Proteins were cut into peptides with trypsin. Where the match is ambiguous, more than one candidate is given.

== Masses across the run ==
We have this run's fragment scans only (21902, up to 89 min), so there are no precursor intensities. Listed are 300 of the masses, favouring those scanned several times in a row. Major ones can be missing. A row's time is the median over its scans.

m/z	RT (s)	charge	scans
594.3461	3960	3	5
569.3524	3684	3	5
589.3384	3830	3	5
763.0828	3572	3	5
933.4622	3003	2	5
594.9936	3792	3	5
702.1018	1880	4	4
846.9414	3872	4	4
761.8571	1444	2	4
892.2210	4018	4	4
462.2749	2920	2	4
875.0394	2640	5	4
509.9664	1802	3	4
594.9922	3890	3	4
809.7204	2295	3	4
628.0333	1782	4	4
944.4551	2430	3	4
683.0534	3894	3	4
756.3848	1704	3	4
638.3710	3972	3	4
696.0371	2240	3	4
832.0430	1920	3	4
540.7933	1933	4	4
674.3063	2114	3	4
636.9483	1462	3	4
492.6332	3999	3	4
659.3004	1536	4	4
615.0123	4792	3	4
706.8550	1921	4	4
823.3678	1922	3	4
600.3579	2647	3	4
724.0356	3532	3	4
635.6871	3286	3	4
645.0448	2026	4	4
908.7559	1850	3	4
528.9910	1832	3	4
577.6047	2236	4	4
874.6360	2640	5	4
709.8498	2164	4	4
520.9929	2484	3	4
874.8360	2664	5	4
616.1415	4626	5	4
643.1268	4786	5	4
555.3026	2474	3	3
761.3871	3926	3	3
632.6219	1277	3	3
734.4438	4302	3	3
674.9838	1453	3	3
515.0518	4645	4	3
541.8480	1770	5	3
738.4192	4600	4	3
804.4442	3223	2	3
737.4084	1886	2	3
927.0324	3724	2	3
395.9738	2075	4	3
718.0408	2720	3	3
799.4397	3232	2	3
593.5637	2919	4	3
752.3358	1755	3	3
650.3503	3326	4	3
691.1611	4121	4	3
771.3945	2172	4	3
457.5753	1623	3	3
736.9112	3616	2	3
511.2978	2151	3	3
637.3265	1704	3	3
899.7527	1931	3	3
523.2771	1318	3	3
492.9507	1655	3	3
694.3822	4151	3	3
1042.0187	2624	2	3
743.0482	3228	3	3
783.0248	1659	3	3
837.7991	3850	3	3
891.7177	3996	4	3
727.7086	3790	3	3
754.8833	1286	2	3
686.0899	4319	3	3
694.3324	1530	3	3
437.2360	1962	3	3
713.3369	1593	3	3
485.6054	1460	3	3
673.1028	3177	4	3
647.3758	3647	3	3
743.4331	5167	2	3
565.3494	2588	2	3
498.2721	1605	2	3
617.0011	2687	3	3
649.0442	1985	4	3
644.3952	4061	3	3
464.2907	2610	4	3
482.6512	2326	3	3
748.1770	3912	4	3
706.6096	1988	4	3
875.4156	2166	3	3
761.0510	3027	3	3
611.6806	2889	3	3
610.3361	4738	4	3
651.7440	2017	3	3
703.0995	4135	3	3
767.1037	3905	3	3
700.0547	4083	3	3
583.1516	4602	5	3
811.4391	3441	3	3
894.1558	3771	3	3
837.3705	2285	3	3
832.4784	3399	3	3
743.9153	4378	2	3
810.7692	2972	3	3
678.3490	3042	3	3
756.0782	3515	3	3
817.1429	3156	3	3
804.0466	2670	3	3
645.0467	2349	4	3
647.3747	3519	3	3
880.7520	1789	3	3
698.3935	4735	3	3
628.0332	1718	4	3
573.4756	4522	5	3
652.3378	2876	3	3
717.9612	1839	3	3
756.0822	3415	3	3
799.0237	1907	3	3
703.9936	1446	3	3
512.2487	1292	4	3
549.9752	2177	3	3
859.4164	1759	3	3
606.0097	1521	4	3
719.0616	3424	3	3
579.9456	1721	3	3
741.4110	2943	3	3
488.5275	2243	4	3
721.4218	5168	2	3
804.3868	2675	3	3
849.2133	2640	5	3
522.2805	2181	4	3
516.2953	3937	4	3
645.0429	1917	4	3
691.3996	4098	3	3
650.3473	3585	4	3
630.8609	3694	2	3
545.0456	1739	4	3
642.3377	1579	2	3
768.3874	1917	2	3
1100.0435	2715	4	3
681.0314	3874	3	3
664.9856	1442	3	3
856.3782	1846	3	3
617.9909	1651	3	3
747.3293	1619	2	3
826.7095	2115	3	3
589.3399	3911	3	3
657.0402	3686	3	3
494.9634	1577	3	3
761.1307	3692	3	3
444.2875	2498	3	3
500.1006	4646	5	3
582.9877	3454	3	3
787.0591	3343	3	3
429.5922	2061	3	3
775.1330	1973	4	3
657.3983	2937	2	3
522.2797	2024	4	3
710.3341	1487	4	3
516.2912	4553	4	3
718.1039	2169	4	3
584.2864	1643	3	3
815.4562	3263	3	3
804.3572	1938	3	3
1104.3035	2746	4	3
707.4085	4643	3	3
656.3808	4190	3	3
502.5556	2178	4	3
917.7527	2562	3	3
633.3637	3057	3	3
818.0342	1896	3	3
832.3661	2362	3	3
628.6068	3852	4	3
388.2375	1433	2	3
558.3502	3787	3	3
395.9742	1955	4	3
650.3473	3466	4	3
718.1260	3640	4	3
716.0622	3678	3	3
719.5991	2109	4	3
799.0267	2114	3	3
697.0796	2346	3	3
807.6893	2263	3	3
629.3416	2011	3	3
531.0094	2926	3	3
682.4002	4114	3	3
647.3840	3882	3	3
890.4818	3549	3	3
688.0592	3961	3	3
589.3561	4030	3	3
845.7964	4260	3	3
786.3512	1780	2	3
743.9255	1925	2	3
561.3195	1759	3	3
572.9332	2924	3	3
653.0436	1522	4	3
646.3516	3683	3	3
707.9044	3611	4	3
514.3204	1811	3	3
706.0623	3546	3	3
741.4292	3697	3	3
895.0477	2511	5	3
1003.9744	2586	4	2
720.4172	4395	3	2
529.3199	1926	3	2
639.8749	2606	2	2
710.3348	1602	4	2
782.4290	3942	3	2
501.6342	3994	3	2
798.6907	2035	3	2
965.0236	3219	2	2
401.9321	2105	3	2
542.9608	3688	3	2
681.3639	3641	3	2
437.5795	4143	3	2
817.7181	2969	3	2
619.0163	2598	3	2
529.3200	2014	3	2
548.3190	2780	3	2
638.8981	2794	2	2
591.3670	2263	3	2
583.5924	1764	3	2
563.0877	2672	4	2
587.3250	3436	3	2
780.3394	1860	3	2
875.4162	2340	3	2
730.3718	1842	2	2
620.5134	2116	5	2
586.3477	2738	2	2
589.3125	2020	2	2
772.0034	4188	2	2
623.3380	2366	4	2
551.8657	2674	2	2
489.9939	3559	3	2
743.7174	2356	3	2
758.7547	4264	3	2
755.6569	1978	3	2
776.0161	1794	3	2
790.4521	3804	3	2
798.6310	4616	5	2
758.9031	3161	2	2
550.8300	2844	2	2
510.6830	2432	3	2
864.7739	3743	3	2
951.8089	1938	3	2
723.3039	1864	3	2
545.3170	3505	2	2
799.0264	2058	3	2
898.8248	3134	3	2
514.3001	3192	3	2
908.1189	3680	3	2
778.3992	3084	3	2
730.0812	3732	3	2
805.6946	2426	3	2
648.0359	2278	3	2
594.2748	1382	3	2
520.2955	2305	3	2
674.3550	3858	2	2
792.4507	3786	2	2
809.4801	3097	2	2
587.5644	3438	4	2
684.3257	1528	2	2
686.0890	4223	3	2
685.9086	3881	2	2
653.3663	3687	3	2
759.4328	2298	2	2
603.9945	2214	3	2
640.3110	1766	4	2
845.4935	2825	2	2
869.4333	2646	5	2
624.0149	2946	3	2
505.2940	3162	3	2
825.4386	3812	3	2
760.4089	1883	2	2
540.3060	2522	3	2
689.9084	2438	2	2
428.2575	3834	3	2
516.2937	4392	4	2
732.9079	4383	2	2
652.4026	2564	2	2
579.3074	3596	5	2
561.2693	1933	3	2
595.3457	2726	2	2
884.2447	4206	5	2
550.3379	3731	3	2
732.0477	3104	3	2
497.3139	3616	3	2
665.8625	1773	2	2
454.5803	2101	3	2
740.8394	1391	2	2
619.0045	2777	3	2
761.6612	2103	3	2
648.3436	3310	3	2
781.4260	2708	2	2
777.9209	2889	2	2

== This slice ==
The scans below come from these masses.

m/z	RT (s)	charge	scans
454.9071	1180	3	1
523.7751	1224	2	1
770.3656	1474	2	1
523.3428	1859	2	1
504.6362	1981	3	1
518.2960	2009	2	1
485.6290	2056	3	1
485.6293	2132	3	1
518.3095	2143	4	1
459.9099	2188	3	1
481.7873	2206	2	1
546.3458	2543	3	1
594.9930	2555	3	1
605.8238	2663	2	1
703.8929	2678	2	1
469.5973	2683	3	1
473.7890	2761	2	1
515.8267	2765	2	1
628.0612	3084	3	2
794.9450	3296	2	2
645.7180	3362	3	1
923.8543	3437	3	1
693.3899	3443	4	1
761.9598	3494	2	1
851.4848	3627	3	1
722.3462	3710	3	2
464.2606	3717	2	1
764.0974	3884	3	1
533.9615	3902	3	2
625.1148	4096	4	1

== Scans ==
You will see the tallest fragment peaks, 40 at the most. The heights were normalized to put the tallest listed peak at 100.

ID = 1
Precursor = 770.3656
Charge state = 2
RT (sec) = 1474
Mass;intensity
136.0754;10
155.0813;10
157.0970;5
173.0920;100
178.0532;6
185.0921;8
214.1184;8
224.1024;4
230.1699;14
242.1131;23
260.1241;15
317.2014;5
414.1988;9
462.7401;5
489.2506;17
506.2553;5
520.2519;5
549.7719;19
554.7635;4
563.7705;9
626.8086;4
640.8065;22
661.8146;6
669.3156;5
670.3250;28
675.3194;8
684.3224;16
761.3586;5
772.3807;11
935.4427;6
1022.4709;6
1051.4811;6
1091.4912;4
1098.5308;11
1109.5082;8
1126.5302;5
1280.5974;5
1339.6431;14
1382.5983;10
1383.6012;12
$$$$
Match: [TMT6plex]-SGDRSGYSSPGSPG
Confidence: fairly high
Also possible: none close
Peaks accounted for:
y2 173.0920
y3 260.1241
y5 414.1988
y11 1051.4811
b1 317.2014
b3 489.2506
b8++ 520.2519
b9 1126.5302
b9++ 563.7705
b11 1280.5974
b11++ 640.8065
b12++ 684.3224
y2-H2O 155.0813
y3-H2O 242.1131
b6-NH3 772.3807
b7-NH3 935.4427
b8-NH3 1022.4709
b9-NH3 1109.5082
b9-H2O++ 554.7635
b12-H2O++ 675.3194
a9 1098.5308
p-H2O++ 761.3586
internal SP-CO 157.0970
internal SP 185.0921
immonium Y 136.0754
intact tag 230.1699

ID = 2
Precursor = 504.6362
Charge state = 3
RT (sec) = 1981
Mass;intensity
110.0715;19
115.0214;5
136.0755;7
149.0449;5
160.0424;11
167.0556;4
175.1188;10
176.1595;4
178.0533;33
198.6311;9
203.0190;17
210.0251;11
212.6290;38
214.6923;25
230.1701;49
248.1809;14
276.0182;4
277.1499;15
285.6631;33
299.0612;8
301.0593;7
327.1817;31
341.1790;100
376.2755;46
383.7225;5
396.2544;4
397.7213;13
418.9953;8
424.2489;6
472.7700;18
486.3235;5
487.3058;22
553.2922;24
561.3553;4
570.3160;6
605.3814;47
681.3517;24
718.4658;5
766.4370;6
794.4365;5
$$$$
Match: [TMT6plex]-H[Carbamidomethyl]EQLITQK[TMT6plex]
Confidence: medium
Also possible: none close
Peaks accounted for:
y1 376.2755
y3 605.3814
y4 718.4658
b1 424.2489
b1++ 212.6290
b2 553.2922
b2++ 277.1499
b3 681.3517
b3++ 341.1790
b4 794.4365
b4++ 397.7213
y2-H2O 486.3235
y2-NH3 487.3058
a1 396.2544
a4 766.4370
immonium H 110.0715
intact tag 230.1701

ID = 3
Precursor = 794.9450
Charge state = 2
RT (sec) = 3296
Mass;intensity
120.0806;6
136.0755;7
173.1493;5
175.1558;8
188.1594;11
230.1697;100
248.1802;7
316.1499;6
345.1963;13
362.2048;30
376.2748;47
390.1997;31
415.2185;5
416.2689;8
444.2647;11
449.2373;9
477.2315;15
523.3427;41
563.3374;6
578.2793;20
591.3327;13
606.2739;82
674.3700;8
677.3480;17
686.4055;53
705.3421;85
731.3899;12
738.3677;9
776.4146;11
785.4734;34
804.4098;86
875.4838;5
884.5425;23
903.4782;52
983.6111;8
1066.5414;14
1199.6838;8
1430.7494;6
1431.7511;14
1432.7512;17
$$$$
Match: [TMT6plex]-C[Carbamidomethyl]SEVVVYFK[TMT6plex]
Confidence: high
Also possible: none close
Peaks accounted for:
y1 376.2748
y2 523.3427
y3 686.4055
y4 785.4734
y5 884.5425
y6 983.6111
y8 1199.6838
b1 390.1997
b2 477.2315
b3 606.2739
b4 705.3421
b5 804.4098
b6 903.4782
b7 1066.5414
a1 362.2048
a2 449.2373
a3 578.2793
a4 677.3480
a5 776.4146
a6 875.4838
internal SEV 316.1499
internal SEVV 415.2185
immonium F 120.0806
immonium Y 136.0755
intact tag 230.1697

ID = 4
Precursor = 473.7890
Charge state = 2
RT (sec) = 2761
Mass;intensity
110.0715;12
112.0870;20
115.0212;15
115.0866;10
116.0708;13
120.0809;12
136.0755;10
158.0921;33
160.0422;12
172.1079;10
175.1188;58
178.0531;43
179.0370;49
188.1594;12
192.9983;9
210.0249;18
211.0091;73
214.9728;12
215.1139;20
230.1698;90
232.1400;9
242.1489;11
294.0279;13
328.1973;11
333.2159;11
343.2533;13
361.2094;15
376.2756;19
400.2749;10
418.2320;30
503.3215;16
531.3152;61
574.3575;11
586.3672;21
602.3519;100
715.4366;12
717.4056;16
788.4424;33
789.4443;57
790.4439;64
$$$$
Match: [TMT6plex]-MGLALGR
Confidence: high
Also possible: none close
Peaks accounted for:
y1 175.1188
y2 232.1400
y6 586.3672
b1 361.2094
b2 418.2320
b3 531.3152
b4 602.3519
b5 715.4366
y1-NH3 158.0921
y2-NH3 215.1139
y3-NH3 328.1973
a1 333.2159
a3 503.3215
a4 574.3575
internal GLA 242.1489
immonium R-NH3 112.0870
intact tag 230.1698

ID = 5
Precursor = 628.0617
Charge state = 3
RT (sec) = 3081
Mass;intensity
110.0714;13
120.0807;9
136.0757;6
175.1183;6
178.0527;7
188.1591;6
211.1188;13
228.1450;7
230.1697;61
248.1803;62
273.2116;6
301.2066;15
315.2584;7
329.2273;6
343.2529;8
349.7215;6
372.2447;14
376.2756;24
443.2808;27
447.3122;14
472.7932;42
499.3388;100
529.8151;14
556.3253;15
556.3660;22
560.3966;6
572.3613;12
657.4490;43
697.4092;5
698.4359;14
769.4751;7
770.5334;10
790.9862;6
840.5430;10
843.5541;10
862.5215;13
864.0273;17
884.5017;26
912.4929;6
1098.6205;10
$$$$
Match: [TMT6plex]-AAALAAADARIPLAK[TMT6plex] isolated at M+1
Confidence: high
Also possible: none close
Peaks accounted for:
y1 376.2756
y2 447.3122
y3 560.3966
y4 657.4490
y4++ 329.2273
y5 770.5334
y7++ 499.3388
y14++ 790.9862
b1 301.2066
b2 372.2447
b3 443.2808
b4 556.3660
b6 698.4359
b7 769.4751
b8 884.5017
b10++ 556.3253
a1 273.2116
internal AR 228.1450
intact tag 230.1697

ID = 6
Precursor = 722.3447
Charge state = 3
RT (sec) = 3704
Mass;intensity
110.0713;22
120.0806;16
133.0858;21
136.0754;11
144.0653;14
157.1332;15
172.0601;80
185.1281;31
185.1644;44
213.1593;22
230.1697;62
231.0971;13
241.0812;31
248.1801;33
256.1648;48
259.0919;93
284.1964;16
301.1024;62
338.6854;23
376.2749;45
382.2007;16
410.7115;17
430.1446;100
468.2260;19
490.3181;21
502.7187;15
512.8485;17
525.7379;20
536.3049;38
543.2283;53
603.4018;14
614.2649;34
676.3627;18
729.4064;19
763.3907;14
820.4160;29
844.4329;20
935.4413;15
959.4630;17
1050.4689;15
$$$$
Match: unassigned

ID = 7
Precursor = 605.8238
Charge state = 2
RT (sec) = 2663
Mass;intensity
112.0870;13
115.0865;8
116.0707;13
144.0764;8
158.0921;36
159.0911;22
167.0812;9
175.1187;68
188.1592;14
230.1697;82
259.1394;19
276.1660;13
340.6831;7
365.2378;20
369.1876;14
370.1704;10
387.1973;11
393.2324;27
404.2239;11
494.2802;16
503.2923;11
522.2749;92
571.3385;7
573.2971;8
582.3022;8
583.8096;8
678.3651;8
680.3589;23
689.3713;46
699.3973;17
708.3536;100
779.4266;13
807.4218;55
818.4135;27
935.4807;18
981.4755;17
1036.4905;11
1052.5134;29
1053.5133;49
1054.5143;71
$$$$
Match: [TMT6plex]-YEWVQTR
Confidence: high
Also possible: none close
Peaks accounted for:
y1 175.1187
y2 276.1660
y3 404.2239
y4 503.2923
y5 689.3713
y6 818.4135
b1 393.2324
b2 522.2749
b3 708.3536
b4 807.4218
b5 935.4807
y1-NH3 158.0921
y2-NH3 259.1394
y3-NH3 387.1973
a1 365.2378
a2 494.2802
a3 680.3589
a4 779.4266
immonium R-NH3 112.0870
immonium W 159.0911
intact tag 230.1697

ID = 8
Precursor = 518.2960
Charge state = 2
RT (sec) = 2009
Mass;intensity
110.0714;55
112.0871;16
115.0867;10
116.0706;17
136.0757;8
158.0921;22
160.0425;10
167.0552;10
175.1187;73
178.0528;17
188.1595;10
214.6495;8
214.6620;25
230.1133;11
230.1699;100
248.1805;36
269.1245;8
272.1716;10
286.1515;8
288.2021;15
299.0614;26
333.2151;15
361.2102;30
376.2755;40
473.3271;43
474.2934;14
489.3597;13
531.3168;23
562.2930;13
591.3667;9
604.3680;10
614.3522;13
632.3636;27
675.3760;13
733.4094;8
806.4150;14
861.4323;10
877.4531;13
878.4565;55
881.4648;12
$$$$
Match: [TMT6plex]-MLGTTQR
Confidence: high
Also possible: none close
Peaks accounted for:
y1 175.1187
y5 562.2930
y6 675.3760
b1 361.2102
b2 474.2934
b3 531.3168
b4 632.3636
b5 733.4094
y1-NH3 158.0921
y2-NH3 286.1515
b4-H2O 614.3522
a1 333.2151
a4 604.3680
immonium R-NH3 112.0871
intact tag 230.1699

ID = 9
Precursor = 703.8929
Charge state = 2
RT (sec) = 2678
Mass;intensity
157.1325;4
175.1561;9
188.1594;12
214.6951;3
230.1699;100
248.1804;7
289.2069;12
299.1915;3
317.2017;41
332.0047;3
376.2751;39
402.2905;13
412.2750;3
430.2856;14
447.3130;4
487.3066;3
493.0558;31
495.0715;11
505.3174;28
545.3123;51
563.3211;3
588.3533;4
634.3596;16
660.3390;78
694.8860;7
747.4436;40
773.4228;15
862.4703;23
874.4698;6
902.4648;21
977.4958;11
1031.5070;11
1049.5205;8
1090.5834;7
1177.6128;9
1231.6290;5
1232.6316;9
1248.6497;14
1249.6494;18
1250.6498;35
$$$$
Match: [TMT6plex]-SIDDLEEK[TMT6plex]
Confidence: high
Also possible: none close
Peaks accounted for:
y1 376.2751
y2 505.3174
y3 634.3596
y4 747.4436
y5 862.4703
y6 977.4958
y7 1090.5834
b1 317.2017
b2 430.2856
b3 545.3123
b4 660.3390
b5 773.4228
b6 902.4648
b7 1031.5070
y2-H2O 487.3066
b2-H2O 412.2750
a1 289.2069
a2 402.2905
a6 874.4698
p-H2O++ 694.8860
intact tag 230.1699

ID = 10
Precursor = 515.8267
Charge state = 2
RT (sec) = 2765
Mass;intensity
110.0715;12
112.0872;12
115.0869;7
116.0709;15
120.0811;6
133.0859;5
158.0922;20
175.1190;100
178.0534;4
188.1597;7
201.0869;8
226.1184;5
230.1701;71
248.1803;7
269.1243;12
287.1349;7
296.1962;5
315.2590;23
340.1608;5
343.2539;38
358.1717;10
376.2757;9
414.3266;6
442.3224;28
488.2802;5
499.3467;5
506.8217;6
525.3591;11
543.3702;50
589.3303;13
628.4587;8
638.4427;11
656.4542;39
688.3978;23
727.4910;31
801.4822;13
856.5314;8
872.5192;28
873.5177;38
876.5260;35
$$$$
Match: [TMT6plex]-LVTLAER
Confidence: high
Also possible: none close
Peaks accounted for:
y1 175.1190
y4 488.2802
y5 589.3303
y6 688.3978
b1 343.2539
b2 442.3224
b3 543.3702
b4 656.4542
b5 727.4910
b6 856.5314
y1-NH3 158.0922
y2-NH3 287.1349
y3-NH3 358.1717
b3-H2O 525.3591
b4-H2O 638.4427
a1 315.2590
a2 414.3266
a4 628.4587
p-H2O++ 506.8217
internal AE 201.0869
immonium R-NH3 112.0872
intact tag 230.1701

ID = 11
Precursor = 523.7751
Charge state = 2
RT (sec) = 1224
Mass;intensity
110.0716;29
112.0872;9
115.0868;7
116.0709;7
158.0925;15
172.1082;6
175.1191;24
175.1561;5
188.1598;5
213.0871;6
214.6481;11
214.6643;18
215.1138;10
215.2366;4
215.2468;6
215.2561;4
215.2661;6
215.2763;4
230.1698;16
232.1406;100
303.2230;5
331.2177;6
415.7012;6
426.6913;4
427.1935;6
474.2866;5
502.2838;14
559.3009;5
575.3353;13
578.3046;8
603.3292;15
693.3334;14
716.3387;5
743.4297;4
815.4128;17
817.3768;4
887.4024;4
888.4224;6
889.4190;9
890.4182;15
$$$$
Match: [TMT6plex]-TGNTPDGR
Confidence: fairly high
Also possible: none close
Peaks accounted for:
y1 175.1191
y2 232.1406
y7 716.3387
b1 331.2177
b3 502.2838
b4 603.3292
b6 815.4128
y1-NH3 158.0925
y2-NH3 215.1138
y4-NH3 427.1935
a1 303.2230
a3 474.2866
a4 575.3353
internal PD 213.0871
immonium R-NH3 112.0872
intact tag 230.1698

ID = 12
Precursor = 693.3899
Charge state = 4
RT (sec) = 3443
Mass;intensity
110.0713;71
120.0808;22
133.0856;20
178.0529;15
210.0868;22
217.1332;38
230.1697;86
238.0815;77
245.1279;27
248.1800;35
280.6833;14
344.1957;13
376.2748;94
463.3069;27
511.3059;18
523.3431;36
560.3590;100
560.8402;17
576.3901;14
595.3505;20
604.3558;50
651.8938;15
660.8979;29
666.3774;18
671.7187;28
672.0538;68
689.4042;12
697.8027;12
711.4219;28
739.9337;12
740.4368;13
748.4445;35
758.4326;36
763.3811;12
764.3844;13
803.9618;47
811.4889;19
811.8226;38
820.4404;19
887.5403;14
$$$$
Match: [TMT6plex]-K[TMT6plex]FTGEVSLTGQPFVMEPSK[TMT6plex] isolated at M+1
Confidence: high
Also possible: none close
Peaks accounted for:
y1 376.2748
y2 463.3069
y3 560.3590
y3++ 280.6833
y4 689.4042
y5 820.4404
b5++ 511.3059
b6++ 560.8402
b7++ 604.3558
b8++ 660.8979
b9++ 711.4219
b10++ 739.9337
b11++ 803.9618
b7-H2O++ 595.3505
b8-H2O++ 651.8938
internal PF-CO 217.1332
internal PF 245.1279
internal PFV 344.1957
immonium F 120.0808
intact tag 230.1697
b10++ isotope 740.4368

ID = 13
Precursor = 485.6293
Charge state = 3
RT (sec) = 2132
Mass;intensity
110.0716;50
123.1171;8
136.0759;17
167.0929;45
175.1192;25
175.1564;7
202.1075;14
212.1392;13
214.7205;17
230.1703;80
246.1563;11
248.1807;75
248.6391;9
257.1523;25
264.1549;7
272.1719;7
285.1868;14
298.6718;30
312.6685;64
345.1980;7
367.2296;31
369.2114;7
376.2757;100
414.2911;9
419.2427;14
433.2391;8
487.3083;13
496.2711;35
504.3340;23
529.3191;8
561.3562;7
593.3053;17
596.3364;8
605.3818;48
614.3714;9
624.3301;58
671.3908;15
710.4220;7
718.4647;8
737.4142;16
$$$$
Match: [TMT6plex]-HEQLITQK[TMT6plex]
Confidence: high
Also possible: none close
Peaks accounted for:
y1 376.2757
y2 504.3340
y3 605.3818
y4 718.4647
b1 367.2296
b2 496.2711
b2++ 248.6391
b3 624.3301
b3++ 312.6685
b4 737.4142
b4++ 369.2114
y2-NH3 487.3083
a3 596.3364
immonium H 110.0716
intact tag 230.1703

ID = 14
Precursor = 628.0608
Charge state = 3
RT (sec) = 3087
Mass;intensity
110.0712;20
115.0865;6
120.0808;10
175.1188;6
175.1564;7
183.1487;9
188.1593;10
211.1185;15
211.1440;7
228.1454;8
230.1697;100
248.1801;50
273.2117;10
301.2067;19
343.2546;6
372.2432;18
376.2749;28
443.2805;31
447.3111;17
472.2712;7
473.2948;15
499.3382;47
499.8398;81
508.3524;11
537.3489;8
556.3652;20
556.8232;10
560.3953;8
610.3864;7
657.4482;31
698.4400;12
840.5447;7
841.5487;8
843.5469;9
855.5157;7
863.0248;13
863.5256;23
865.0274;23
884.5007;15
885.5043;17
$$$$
Match: [TMT6plex]-AAALAAADARIPLAK[TMT6plex] isolated at M+1
Confidence: high
Also possible: none close
Peaks accounted for:
y1 376.2749
y2 447.3111
y3 560.3953
y4 657.4482
y7++ 499.3382
b1 301.2067
b2 372.2432
b3 443.2805
b4 556.3652
b6 698.4400
b8 884.5007
a1 273.2117
intact tag 230.1697
y7++ isotope 499.8398
b8 isotope 885.5043

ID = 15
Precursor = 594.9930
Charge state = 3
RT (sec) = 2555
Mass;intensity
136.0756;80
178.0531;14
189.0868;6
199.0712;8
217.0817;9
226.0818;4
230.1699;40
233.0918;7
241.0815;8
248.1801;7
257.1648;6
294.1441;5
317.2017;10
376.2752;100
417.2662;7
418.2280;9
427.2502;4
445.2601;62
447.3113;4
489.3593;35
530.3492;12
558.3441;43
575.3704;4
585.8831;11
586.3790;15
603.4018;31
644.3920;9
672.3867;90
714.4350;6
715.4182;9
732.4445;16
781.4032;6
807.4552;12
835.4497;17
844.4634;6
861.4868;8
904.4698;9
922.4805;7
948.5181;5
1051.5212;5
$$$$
Match: [TMT6plex]-SQLNYSEENLK[TMT6plex]
Confidence: high
Also possible: none close
Peaks accounted for:
y1 376.2752
y2 489.3593
y3 603.4018
y4 732.4445
y5 861.4868
y6 948.5181
b1 317.2017
b2 445.2601
b3 558.3441
b4 672.3867
b5 835.4497
b6 922.4805
b7 1051.5212
y3-NH3 586.3790
y4-H2O 714.4350
y4-NH3 715.4182
y5-NH3 844.4634
b2-H2O 427.2502
b6-H2O 904.4698
a2 417.2662
a3 530.3492
a4 644.3920
a5 807.4552
internal SE-CO 189.0868
internal SE-H2O 199.0712
internal SE 217.0817
immonium Y 136.0756
intact tag 230.1699

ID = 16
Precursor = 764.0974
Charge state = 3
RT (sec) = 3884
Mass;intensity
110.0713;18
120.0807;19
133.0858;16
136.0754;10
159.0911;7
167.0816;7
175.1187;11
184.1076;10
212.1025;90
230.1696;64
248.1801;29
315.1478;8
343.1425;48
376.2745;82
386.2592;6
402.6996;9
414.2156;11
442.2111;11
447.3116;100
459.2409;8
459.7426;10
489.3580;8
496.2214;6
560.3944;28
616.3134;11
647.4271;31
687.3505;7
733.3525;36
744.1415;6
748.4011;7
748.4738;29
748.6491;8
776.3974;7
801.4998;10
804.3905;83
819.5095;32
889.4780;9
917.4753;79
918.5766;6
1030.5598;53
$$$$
Match: [TMT6plex]-GESTEALLPNMVATSLAK[TMT6plex]
Confidence: high
Also possible: none close
Peaks accounted for:
y1 376.2745
y2 447.3116
y3 560.3944
y4 647.4271
y5 748.4738
y6 819.5095
y7 918.5766
b5 733.3525
b6 804.3905
b7 917.4753
b8 1030.5598
y6-H2O 801.4998
a6 776.3974
a7 889.4780
internal PN-CO 184.1076
internal PN 212.1025
internal PNM 343.1425
internal PNMV 442.2111
intact tag 230.1696

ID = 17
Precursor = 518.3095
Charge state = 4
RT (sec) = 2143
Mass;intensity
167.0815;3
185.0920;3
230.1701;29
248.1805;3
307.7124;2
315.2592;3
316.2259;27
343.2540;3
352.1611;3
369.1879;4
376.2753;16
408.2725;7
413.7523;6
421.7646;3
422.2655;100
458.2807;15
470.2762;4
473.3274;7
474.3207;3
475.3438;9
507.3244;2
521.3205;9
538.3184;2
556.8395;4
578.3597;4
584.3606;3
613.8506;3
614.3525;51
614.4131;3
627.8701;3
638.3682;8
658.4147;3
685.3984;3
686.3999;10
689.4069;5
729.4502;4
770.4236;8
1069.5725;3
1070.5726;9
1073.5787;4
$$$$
Match: [TMT6plex]-IDK[TMT6plex]PEADPDRVK[TMT6plex]
Confidence: high
Also possible: none close
Peaks accounted for:
y1 376.2753
y2 475.3438
y3++ 316.2259
y5++ 422.2655
y10+++ 538.3184
b1 343.2540
b2 458.2807
b3++ 408.2725
b5++ 521.3205
b6++ 556.8395
b7++ 614.3525
y3-NH3 614.4131
y3-NH3++ 307.7124
y4-NH3 729.4502
y5-NH3++ 413.7523
a1 315.2592
internal PDR 369.1879
internal K[TMT6plex]PE 584.3606
intact tag 230.1701

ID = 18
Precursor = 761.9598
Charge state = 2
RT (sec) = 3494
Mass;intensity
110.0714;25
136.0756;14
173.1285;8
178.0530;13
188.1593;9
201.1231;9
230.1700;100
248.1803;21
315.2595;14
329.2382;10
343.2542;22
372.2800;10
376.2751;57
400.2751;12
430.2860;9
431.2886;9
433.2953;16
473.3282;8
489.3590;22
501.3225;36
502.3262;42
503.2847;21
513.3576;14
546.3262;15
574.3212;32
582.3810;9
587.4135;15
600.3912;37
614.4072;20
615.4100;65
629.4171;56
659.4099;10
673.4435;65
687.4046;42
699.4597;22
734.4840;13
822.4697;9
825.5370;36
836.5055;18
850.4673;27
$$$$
Match: [TMT6plex]-LC[Carbamidomethyl]ALYPSLK[TMT6plex]
Confidence: high
Also possible: none close
Peaks accounted for:
y1 376.2751
y2 489.3590
y4 673.4435
y5 836.5055
b1 343.2542
b2 503.2847
b3 574.3212
b4 687.4046
b5 850.4673
a1 315.2595
a3 546.3262
a4 659.4099
a5 822.4697
immonium Y 136.0756
intact tag 230.1700

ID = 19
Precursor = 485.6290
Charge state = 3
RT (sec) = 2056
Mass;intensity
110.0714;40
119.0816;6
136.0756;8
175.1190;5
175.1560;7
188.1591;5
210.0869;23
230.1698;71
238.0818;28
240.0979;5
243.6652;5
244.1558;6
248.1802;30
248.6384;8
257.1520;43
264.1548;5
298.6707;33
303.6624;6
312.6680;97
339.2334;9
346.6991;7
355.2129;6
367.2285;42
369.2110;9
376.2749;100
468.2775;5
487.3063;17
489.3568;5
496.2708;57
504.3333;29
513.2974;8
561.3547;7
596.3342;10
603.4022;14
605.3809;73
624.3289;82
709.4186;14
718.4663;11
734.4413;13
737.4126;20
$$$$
The same precursor as scan 13. Shared peaks include scan 13's b3, b3++, b4, b4++, y1, y2, y3 and y4.
Match: [TMT6plex]-HEQLITQK[TMT6plex]
Confidence: high
Also possible: none close
Peaks accounted for:
y1 376.2749
y2 504.3333
y3 605.3809
y4 718.4663
b1 367.2285
b2 496.2708
b2++ 248.6384
b3 624.3289
b3++ 312.6680
b4 737.4126
b4++ 369.2110
y2-NH3 487.3063
y2-NH3++ 244.1558
b3-H2O++ 303.6624
a1 339.2334
a2 468.2775
a3 596.3342
a4 709.4186
immonium H 110.0714
intact tag 230.1698

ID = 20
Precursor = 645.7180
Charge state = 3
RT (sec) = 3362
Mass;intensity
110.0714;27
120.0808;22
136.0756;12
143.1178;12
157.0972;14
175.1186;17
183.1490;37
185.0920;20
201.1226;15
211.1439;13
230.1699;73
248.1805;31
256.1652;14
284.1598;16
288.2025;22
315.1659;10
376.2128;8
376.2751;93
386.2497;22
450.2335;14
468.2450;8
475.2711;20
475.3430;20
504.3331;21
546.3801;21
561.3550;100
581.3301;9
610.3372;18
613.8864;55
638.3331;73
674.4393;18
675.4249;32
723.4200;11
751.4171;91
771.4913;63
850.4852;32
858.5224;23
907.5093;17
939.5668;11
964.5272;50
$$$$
Match: [TMT6plex]-STGYLVGGISPLGQK[TMT6plex]
Confidence: high
Also possible: none close
Peaks accounted for:
y1 376.2751
y2 504.3331
y3 561.3550
y4 674.4393
y5 771.4913
y5++ 386.2497
y6 858.5224
b3 475.2711
b4 638.3331
b5 751.4171
b6 850.4852
b7 907.5093
b8 964.5272
a4 610.3372
a5 723.4200
internal VG 157.0972
internal PL-CO 183.1490
internal SP 185.0920
internal IS 201.1226
internal PL 211.1439
internal GGIS 315.1659
immonium Y 136.0756
intact tag 230.1699

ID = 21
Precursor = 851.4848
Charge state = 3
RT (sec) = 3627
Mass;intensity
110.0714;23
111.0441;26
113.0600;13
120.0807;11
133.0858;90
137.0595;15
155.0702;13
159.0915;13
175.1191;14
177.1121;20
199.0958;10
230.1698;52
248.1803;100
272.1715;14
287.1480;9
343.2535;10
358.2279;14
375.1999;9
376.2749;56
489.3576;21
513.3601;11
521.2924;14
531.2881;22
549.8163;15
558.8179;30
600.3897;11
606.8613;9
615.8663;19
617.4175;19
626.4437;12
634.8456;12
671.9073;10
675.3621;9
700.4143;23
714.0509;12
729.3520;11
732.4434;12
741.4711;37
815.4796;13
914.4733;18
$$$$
Match: [TMT6plex]-RQPFVASTLLGATTM[Oxidation]DQLK[TMT6plex] isolated at M+1
Confidence: fairly high
Also possible: none close
Peaks accounted for:
y1 376.2749
y2 489.3576
y3 617.4175
y4 732.4434
b8++ 558.8179
b10++ 671.9073
b11++ 700.4143
y3-NH3 600.3897
y5-CH4SO 815.4796
b8-H2O++ 549.8163
immonium F 120.0807
intact tag 230.1698

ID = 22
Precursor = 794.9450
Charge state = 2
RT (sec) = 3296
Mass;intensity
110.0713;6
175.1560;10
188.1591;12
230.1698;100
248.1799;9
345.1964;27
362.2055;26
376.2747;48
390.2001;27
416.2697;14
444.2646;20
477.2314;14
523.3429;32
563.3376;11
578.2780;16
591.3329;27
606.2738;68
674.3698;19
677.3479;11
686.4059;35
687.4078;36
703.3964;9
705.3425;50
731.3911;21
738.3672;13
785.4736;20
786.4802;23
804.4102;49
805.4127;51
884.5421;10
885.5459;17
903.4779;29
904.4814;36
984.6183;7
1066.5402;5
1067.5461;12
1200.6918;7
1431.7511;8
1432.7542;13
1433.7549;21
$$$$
Same precursor as scan 3 and at about the same time. Shared peaks include scan 3's b5, b6, b7, y1, y2, y3, y4 and y5.
Match: [TMT6plex]-C[Carbamidomethyl]SEVVVYFK[TMT6plex]
Confidence: high
Also possible: none close
Peaks accounted for:
y1 376.2747
y2 523.3429
y3 686.4059
y4 785.4736
y5 884.5421
b1 390.2001
b2 477.2314
b3 606.2738
b4 705.3425
b5 804.4102
b6 903.4779
b7 1066.5402
a1 362.2055
a3 578.2780
a4 677.3479
intact tag 230.1698

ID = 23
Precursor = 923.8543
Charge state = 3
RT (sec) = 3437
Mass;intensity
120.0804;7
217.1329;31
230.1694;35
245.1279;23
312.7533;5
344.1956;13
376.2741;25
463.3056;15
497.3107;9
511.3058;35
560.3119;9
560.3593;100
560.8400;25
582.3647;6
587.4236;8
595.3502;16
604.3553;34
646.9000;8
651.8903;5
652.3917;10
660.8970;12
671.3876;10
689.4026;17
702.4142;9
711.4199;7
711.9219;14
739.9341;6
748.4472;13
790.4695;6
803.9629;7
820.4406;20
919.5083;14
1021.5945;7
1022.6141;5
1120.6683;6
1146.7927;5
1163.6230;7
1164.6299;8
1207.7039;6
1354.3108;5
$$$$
Match: [TMT6plex]-K[TMT6plex]FTGEVSLTGQPFVMEPSK[TMT6plex]
Confidence: high
Also possible: none close
Peaks accounted for:
y1 376.2741
y2 463.3056
y3 560.3593
y4 689.4026
y5 820.4406
y6 919.5083
y8 1163.6230
b1 587.4236
b5 1021.5945
b5++ 511.3058
b6 1120.6683
b6++ 560.8400
b7 1207.7039
b7++ 604.3553
b8++ 660.8970
b9++ 711.4199
b10++ 739.9341
b11++ 803.9629
y4-H2O 671.3876
b7-H2O++ 595.3502
b8-H2O++ 651.8903
b9-H2O++ 702.4142
internal PF-CO 217.1329
internal PF 245.1279
internal PFV 344.1956
immonium F 120.0804
intact tag 230.1694
y8 isotope 1164.6299

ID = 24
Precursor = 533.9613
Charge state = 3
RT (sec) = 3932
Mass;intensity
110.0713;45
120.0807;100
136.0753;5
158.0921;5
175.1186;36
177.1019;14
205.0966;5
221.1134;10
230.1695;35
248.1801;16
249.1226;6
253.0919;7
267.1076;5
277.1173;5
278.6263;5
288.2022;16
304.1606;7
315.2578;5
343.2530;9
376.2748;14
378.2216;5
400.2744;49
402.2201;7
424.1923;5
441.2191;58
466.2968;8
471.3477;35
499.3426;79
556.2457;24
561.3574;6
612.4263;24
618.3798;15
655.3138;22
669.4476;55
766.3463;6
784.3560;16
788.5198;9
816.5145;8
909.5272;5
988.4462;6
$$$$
Match: [TMT6plex]-LGVLGFEVDHER
Confidence: high
Also possible: none close
Peaks accounted for:
y1 175.1186
y2 304.1606
y3 441.2191
y3++ 221.1134
y4 556.2457
y4++ 278.6263
y5 655.3138
y6 784.3560
y8 988.4462
b1 343.2530
b2 400.2744
b3 499.3426
b4 612.4263
b5 669.4476
b6 816.5145
y1-NH3 158.0921
y3-NH3 424.1923
y6-H2O 766.3463
a1 315.2578
a3 471.3477
a6 788.5198
internal GF-CO 177.1019
internal GF 205.0966
internal FE-CO 249.1226
internal DH 253.0919
internal HE 267.1076
internal FE 277.1173
immonium H 110.0713
immonium F 120.0807
intact tag 230.1695

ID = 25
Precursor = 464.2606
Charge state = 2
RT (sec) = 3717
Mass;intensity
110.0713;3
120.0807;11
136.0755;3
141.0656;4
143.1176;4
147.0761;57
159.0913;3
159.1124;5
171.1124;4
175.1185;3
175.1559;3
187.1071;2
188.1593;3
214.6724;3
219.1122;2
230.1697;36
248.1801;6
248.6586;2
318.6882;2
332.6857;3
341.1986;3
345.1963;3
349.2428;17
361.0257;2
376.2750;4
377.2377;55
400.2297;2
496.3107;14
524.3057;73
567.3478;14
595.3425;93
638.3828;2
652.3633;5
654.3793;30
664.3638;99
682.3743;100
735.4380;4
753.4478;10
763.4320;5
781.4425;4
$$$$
Match: [TMT6plex]-FFASVAG
Confidence: fairly high
Also possible: none close
Peaks accounted for:
y2 147.0761
b1 377.2377
b2 524.3057
b3 595.3425
b4 682.3743
b5 781.4425
b4-H2O 664.3638
b5-H2O 763.4320
a1 349.2428
a2 496.3107
a3 567.3478
a4 654.3793
a5 753.4478
internal VA-CO 143.1176
internal SV-CO 159.1124
internal VA 171.1124
internal SV 187.1071
internal FA 219.1122
immonium F 120.0807
intact tag 230.1697

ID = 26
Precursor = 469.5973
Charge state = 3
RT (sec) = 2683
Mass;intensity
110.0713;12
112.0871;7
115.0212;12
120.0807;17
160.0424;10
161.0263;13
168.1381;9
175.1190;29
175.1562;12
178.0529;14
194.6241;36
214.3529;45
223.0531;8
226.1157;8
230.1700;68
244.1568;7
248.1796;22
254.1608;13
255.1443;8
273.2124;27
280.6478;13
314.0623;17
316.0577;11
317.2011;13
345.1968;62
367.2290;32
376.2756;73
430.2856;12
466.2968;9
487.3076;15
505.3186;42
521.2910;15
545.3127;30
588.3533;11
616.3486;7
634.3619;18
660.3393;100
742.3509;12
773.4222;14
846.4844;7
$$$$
The same neutral mass as scan 9, in a different charge state and at about the same time. Shared peaks include scan 9's b1, b2, b3, b4, b5, y1, y2 and y3.
Match: [TMT6plex]-SIDDLEEK[TMT6plex]
Confidence: high
Also possible: none close
Peaks accounted for:
y1 376.2756
y2 505.3186
y3 634.3619
b1 317.2011
b2 430.2856
b3 545.3127
b4 660.3393
b5 773.4222
y2-H2O 487.3076
y2-H2O++ 244.1568
y3-H2O 616.3486
intact tag 230.1700

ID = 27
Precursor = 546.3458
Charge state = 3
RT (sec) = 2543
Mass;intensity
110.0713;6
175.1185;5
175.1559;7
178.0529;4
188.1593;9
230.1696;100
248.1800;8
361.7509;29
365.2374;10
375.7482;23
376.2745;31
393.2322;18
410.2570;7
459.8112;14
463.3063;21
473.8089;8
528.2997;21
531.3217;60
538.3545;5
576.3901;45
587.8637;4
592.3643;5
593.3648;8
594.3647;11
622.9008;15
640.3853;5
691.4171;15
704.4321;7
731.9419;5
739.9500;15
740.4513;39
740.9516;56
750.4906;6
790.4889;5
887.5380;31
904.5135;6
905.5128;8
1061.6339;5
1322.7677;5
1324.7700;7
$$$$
Match: [TMT6plex]-YK[TMT6plex]PVDLSK[TMT6plex]
Confidence: high
Also possible: none close
Peaks accounted for:
y1 376.2745
y2 463.3063
y3 576.3901
y4 691.4171
y5 790.4889
y6 887.5380
y7++ 622.9008
b1 393.2322
b2 750.4906
b2++ 375.7482
b4++ 473.8089
b5 1061.6339
b5++ 531.3217
b6++ 587.8637
a1 365.2374
intact tag 230.1696

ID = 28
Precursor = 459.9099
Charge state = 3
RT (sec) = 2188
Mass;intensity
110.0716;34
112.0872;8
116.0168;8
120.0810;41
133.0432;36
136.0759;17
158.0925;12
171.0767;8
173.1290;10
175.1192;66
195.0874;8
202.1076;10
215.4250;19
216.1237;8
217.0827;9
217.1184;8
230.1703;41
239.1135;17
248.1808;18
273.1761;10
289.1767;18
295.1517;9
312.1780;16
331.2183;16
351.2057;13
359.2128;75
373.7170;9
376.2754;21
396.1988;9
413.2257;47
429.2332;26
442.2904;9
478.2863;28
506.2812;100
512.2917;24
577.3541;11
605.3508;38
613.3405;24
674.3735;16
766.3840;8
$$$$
Match: [TMT6plex]-EFVC[Carbamidomethyl]TVTHR
Confidence: high
Also possible: none close
Peaks accounted for:
y1 175.1192
y2 312.1780
y3 413.2257
y4 512.2917
y5 613.3405
b1 359.2128
b2 506.2812
b3 605.3508
y1-NH3 158.0925
y2-NH3 295.1517
y3-NH3 396.1988
a1 331.2183
a2 478.2863
a3 577.3541
internal TH 239.1135
immonium H 110.0716
immonium R-NH3 112.0872
immonium F 120.0810
immonium C(cam) 133.0432
intact tag 230.1703

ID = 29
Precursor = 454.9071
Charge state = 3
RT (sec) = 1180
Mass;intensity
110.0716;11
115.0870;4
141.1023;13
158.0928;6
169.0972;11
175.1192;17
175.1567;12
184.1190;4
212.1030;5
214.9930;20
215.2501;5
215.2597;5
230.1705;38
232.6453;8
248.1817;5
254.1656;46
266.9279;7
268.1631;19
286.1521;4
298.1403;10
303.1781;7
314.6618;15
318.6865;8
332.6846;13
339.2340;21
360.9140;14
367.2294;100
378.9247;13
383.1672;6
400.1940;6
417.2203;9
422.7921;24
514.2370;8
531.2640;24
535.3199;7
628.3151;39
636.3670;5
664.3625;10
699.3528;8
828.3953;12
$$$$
Match: [TMT6plex]-HPAEAPNNGAR
Confidence: high
Also possible: none close
Peaks accounted for:
y1 175.1192
y3 303.1781
y4 417.2203
y5 531.2640
y6 628.3151
y6++ 314.6618
y7 699.3528
y8 828.3953
b1 367.2294
b1++ 184.1190
b2++ 232.6453
b3 535.3199
b3++ 268.1631
b4 664.3625
b4++ 332.6846
y1-NH3 158.0928
y3-NH3 286.1521
y4-NH3 400.1940
y5-NH3 514.2370
a1 339.2340
a4 636.3670
internal PA-CO 141.1023
internal PA 169.0972
internal PN 212.1030
internal PAE 298.1403
internal PNNG 383.1672
immonium H 110.0716
intact tag 230.1705

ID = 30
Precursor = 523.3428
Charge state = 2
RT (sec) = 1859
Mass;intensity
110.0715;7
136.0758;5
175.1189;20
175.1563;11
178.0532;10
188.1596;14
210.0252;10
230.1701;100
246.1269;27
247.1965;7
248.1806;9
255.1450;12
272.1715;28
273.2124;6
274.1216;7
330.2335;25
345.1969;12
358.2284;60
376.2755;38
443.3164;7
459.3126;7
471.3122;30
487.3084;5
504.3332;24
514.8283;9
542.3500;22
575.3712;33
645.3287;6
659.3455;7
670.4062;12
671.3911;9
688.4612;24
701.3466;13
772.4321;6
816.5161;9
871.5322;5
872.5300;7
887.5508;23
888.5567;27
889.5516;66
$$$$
Match: not identified

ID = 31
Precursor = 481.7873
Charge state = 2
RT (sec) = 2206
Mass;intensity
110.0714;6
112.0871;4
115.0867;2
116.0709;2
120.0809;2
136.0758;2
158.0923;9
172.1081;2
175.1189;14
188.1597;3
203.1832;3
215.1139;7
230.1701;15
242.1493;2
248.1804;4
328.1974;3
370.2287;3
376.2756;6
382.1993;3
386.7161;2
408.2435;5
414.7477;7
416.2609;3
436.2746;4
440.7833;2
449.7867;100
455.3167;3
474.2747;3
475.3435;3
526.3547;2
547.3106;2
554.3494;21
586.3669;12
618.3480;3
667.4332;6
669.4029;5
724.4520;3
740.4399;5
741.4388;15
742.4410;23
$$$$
Against scan 4, this peptide measures about 16.00 Da heavier. The peaks in common include scan 4's y1 and y6. Moved by the same mass: scan 4's b3 to 547.3106, b4 to 618.3480.
Match: [TMT6plex]-M[Oxidation]GLALGR
Confidence: high
Also possible: none close
Peaks accounted for:
y1 175.1189
y4 416.2609
y6 586.3669
b3 547.3106
b4 618.3480
y1-NH3 158.0923
y2-NH3 215.1139
y3-NH3 328.1974
b2-CH4SO 370.2287
b4-CH4SO 554.3494
b5-CH4SO 667.4332
b6-CH4SO 724.4520
p-CH4SO++ 449.7867
immonium R-NH3 112.0871
intact tag 230.1701

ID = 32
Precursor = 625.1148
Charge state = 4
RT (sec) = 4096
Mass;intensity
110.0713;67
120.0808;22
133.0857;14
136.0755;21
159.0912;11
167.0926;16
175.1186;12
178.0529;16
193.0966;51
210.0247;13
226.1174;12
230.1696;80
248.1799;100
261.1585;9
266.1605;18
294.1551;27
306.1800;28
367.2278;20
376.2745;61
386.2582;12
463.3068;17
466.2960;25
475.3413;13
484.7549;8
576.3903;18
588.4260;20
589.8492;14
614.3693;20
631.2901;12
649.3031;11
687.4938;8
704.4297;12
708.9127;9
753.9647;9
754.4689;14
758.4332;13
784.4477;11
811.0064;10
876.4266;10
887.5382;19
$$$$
Match: not identified

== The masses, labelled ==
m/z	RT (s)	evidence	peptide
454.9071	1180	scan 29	[TMT6plex]-HPAEAPNNGAR
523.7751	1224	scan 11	[TMT6plex]-TGNTPDGR
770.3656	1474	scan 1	[TMT6plex]-SGDRSGYSSPGSPG
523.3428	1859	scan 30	unknown
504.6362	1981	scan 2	[TMT6plex]-H[Carbamidomethyl]EQLITQK[TMT6plex] (uncertain)
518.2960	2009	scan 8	[TMT6plex]-MLGTTQR
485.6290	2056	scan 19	[TMT6plex]-HEQLITQK[TMT6plex]
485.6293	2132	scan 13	[TMT6plex]-HEQLITQK[TMT6plex]
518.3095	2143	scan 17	[TMT6plex]-IDK[TMT6plex]PEADPDRVK[TMT6plex]
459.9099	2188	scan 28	[TMT6plex]-EFVC[Carbamidomethyl]TVTHR
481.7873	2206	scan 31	[TMT6plex]-M[Oxidation]GLALGR
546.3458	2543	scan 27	[TMT6plex]-YK[TMT6plex]PVDLSK[TMT6plex]
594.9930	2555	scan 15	[TMT6plex]-SQLNYSEENLK[TMT6plex]
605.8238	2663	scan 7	[TMT6plex]-YEWVQTR
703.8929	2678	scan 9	[TMT6plex]-SIDDLEEK[TMT6plex]
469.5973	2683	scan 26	[TMT6plex]-SIDDLEEK[TMT6plex]
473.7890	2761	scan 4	[TMT6plex]-MGLALGR
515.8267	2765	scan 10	[TMT6plex]-LVTLAER
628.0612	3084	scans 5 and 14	[TMT6plex]-AAALAAADARIPLAK[TMT6plex] isolated at M+1
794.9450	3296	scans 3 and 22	[TMT6plex]-C[Carbamidomethyl]SEVVVYFK[TMT6plex]
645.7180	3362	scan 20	[TMT6plex]-STGYLVGGISPLGQK[TMT6plex]
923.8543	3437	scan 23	[TMT6plex]-K[TMT6plex]FTGEVSLTGQPFVMEPSK[TMT6plex]
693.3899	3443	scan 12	[TMT6plex]-K[TMT6plex]FTGEVSLTGQPFVMEPSK[TMT6plex] isolated at M+1
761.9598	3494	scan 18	[TMT6plex]-LC[Carbamidomethyl]ALYPSLK[TMT6plex]
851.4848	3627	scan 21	[TMT6plex]-RQPFVASTLLGATTM[Oxidation]DQLK[TMT6plex] isolated at M+1
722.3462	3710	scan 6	unknown
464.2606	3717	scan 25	[TMT6plex]-FFASVAG
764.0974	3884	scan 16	[TMT6plex]-GESTEALLPNMVATSLAK[TMT6plex]
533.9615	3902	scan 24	[TMT6plex]-LGVLGFEVDHER
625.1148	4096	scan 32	unknown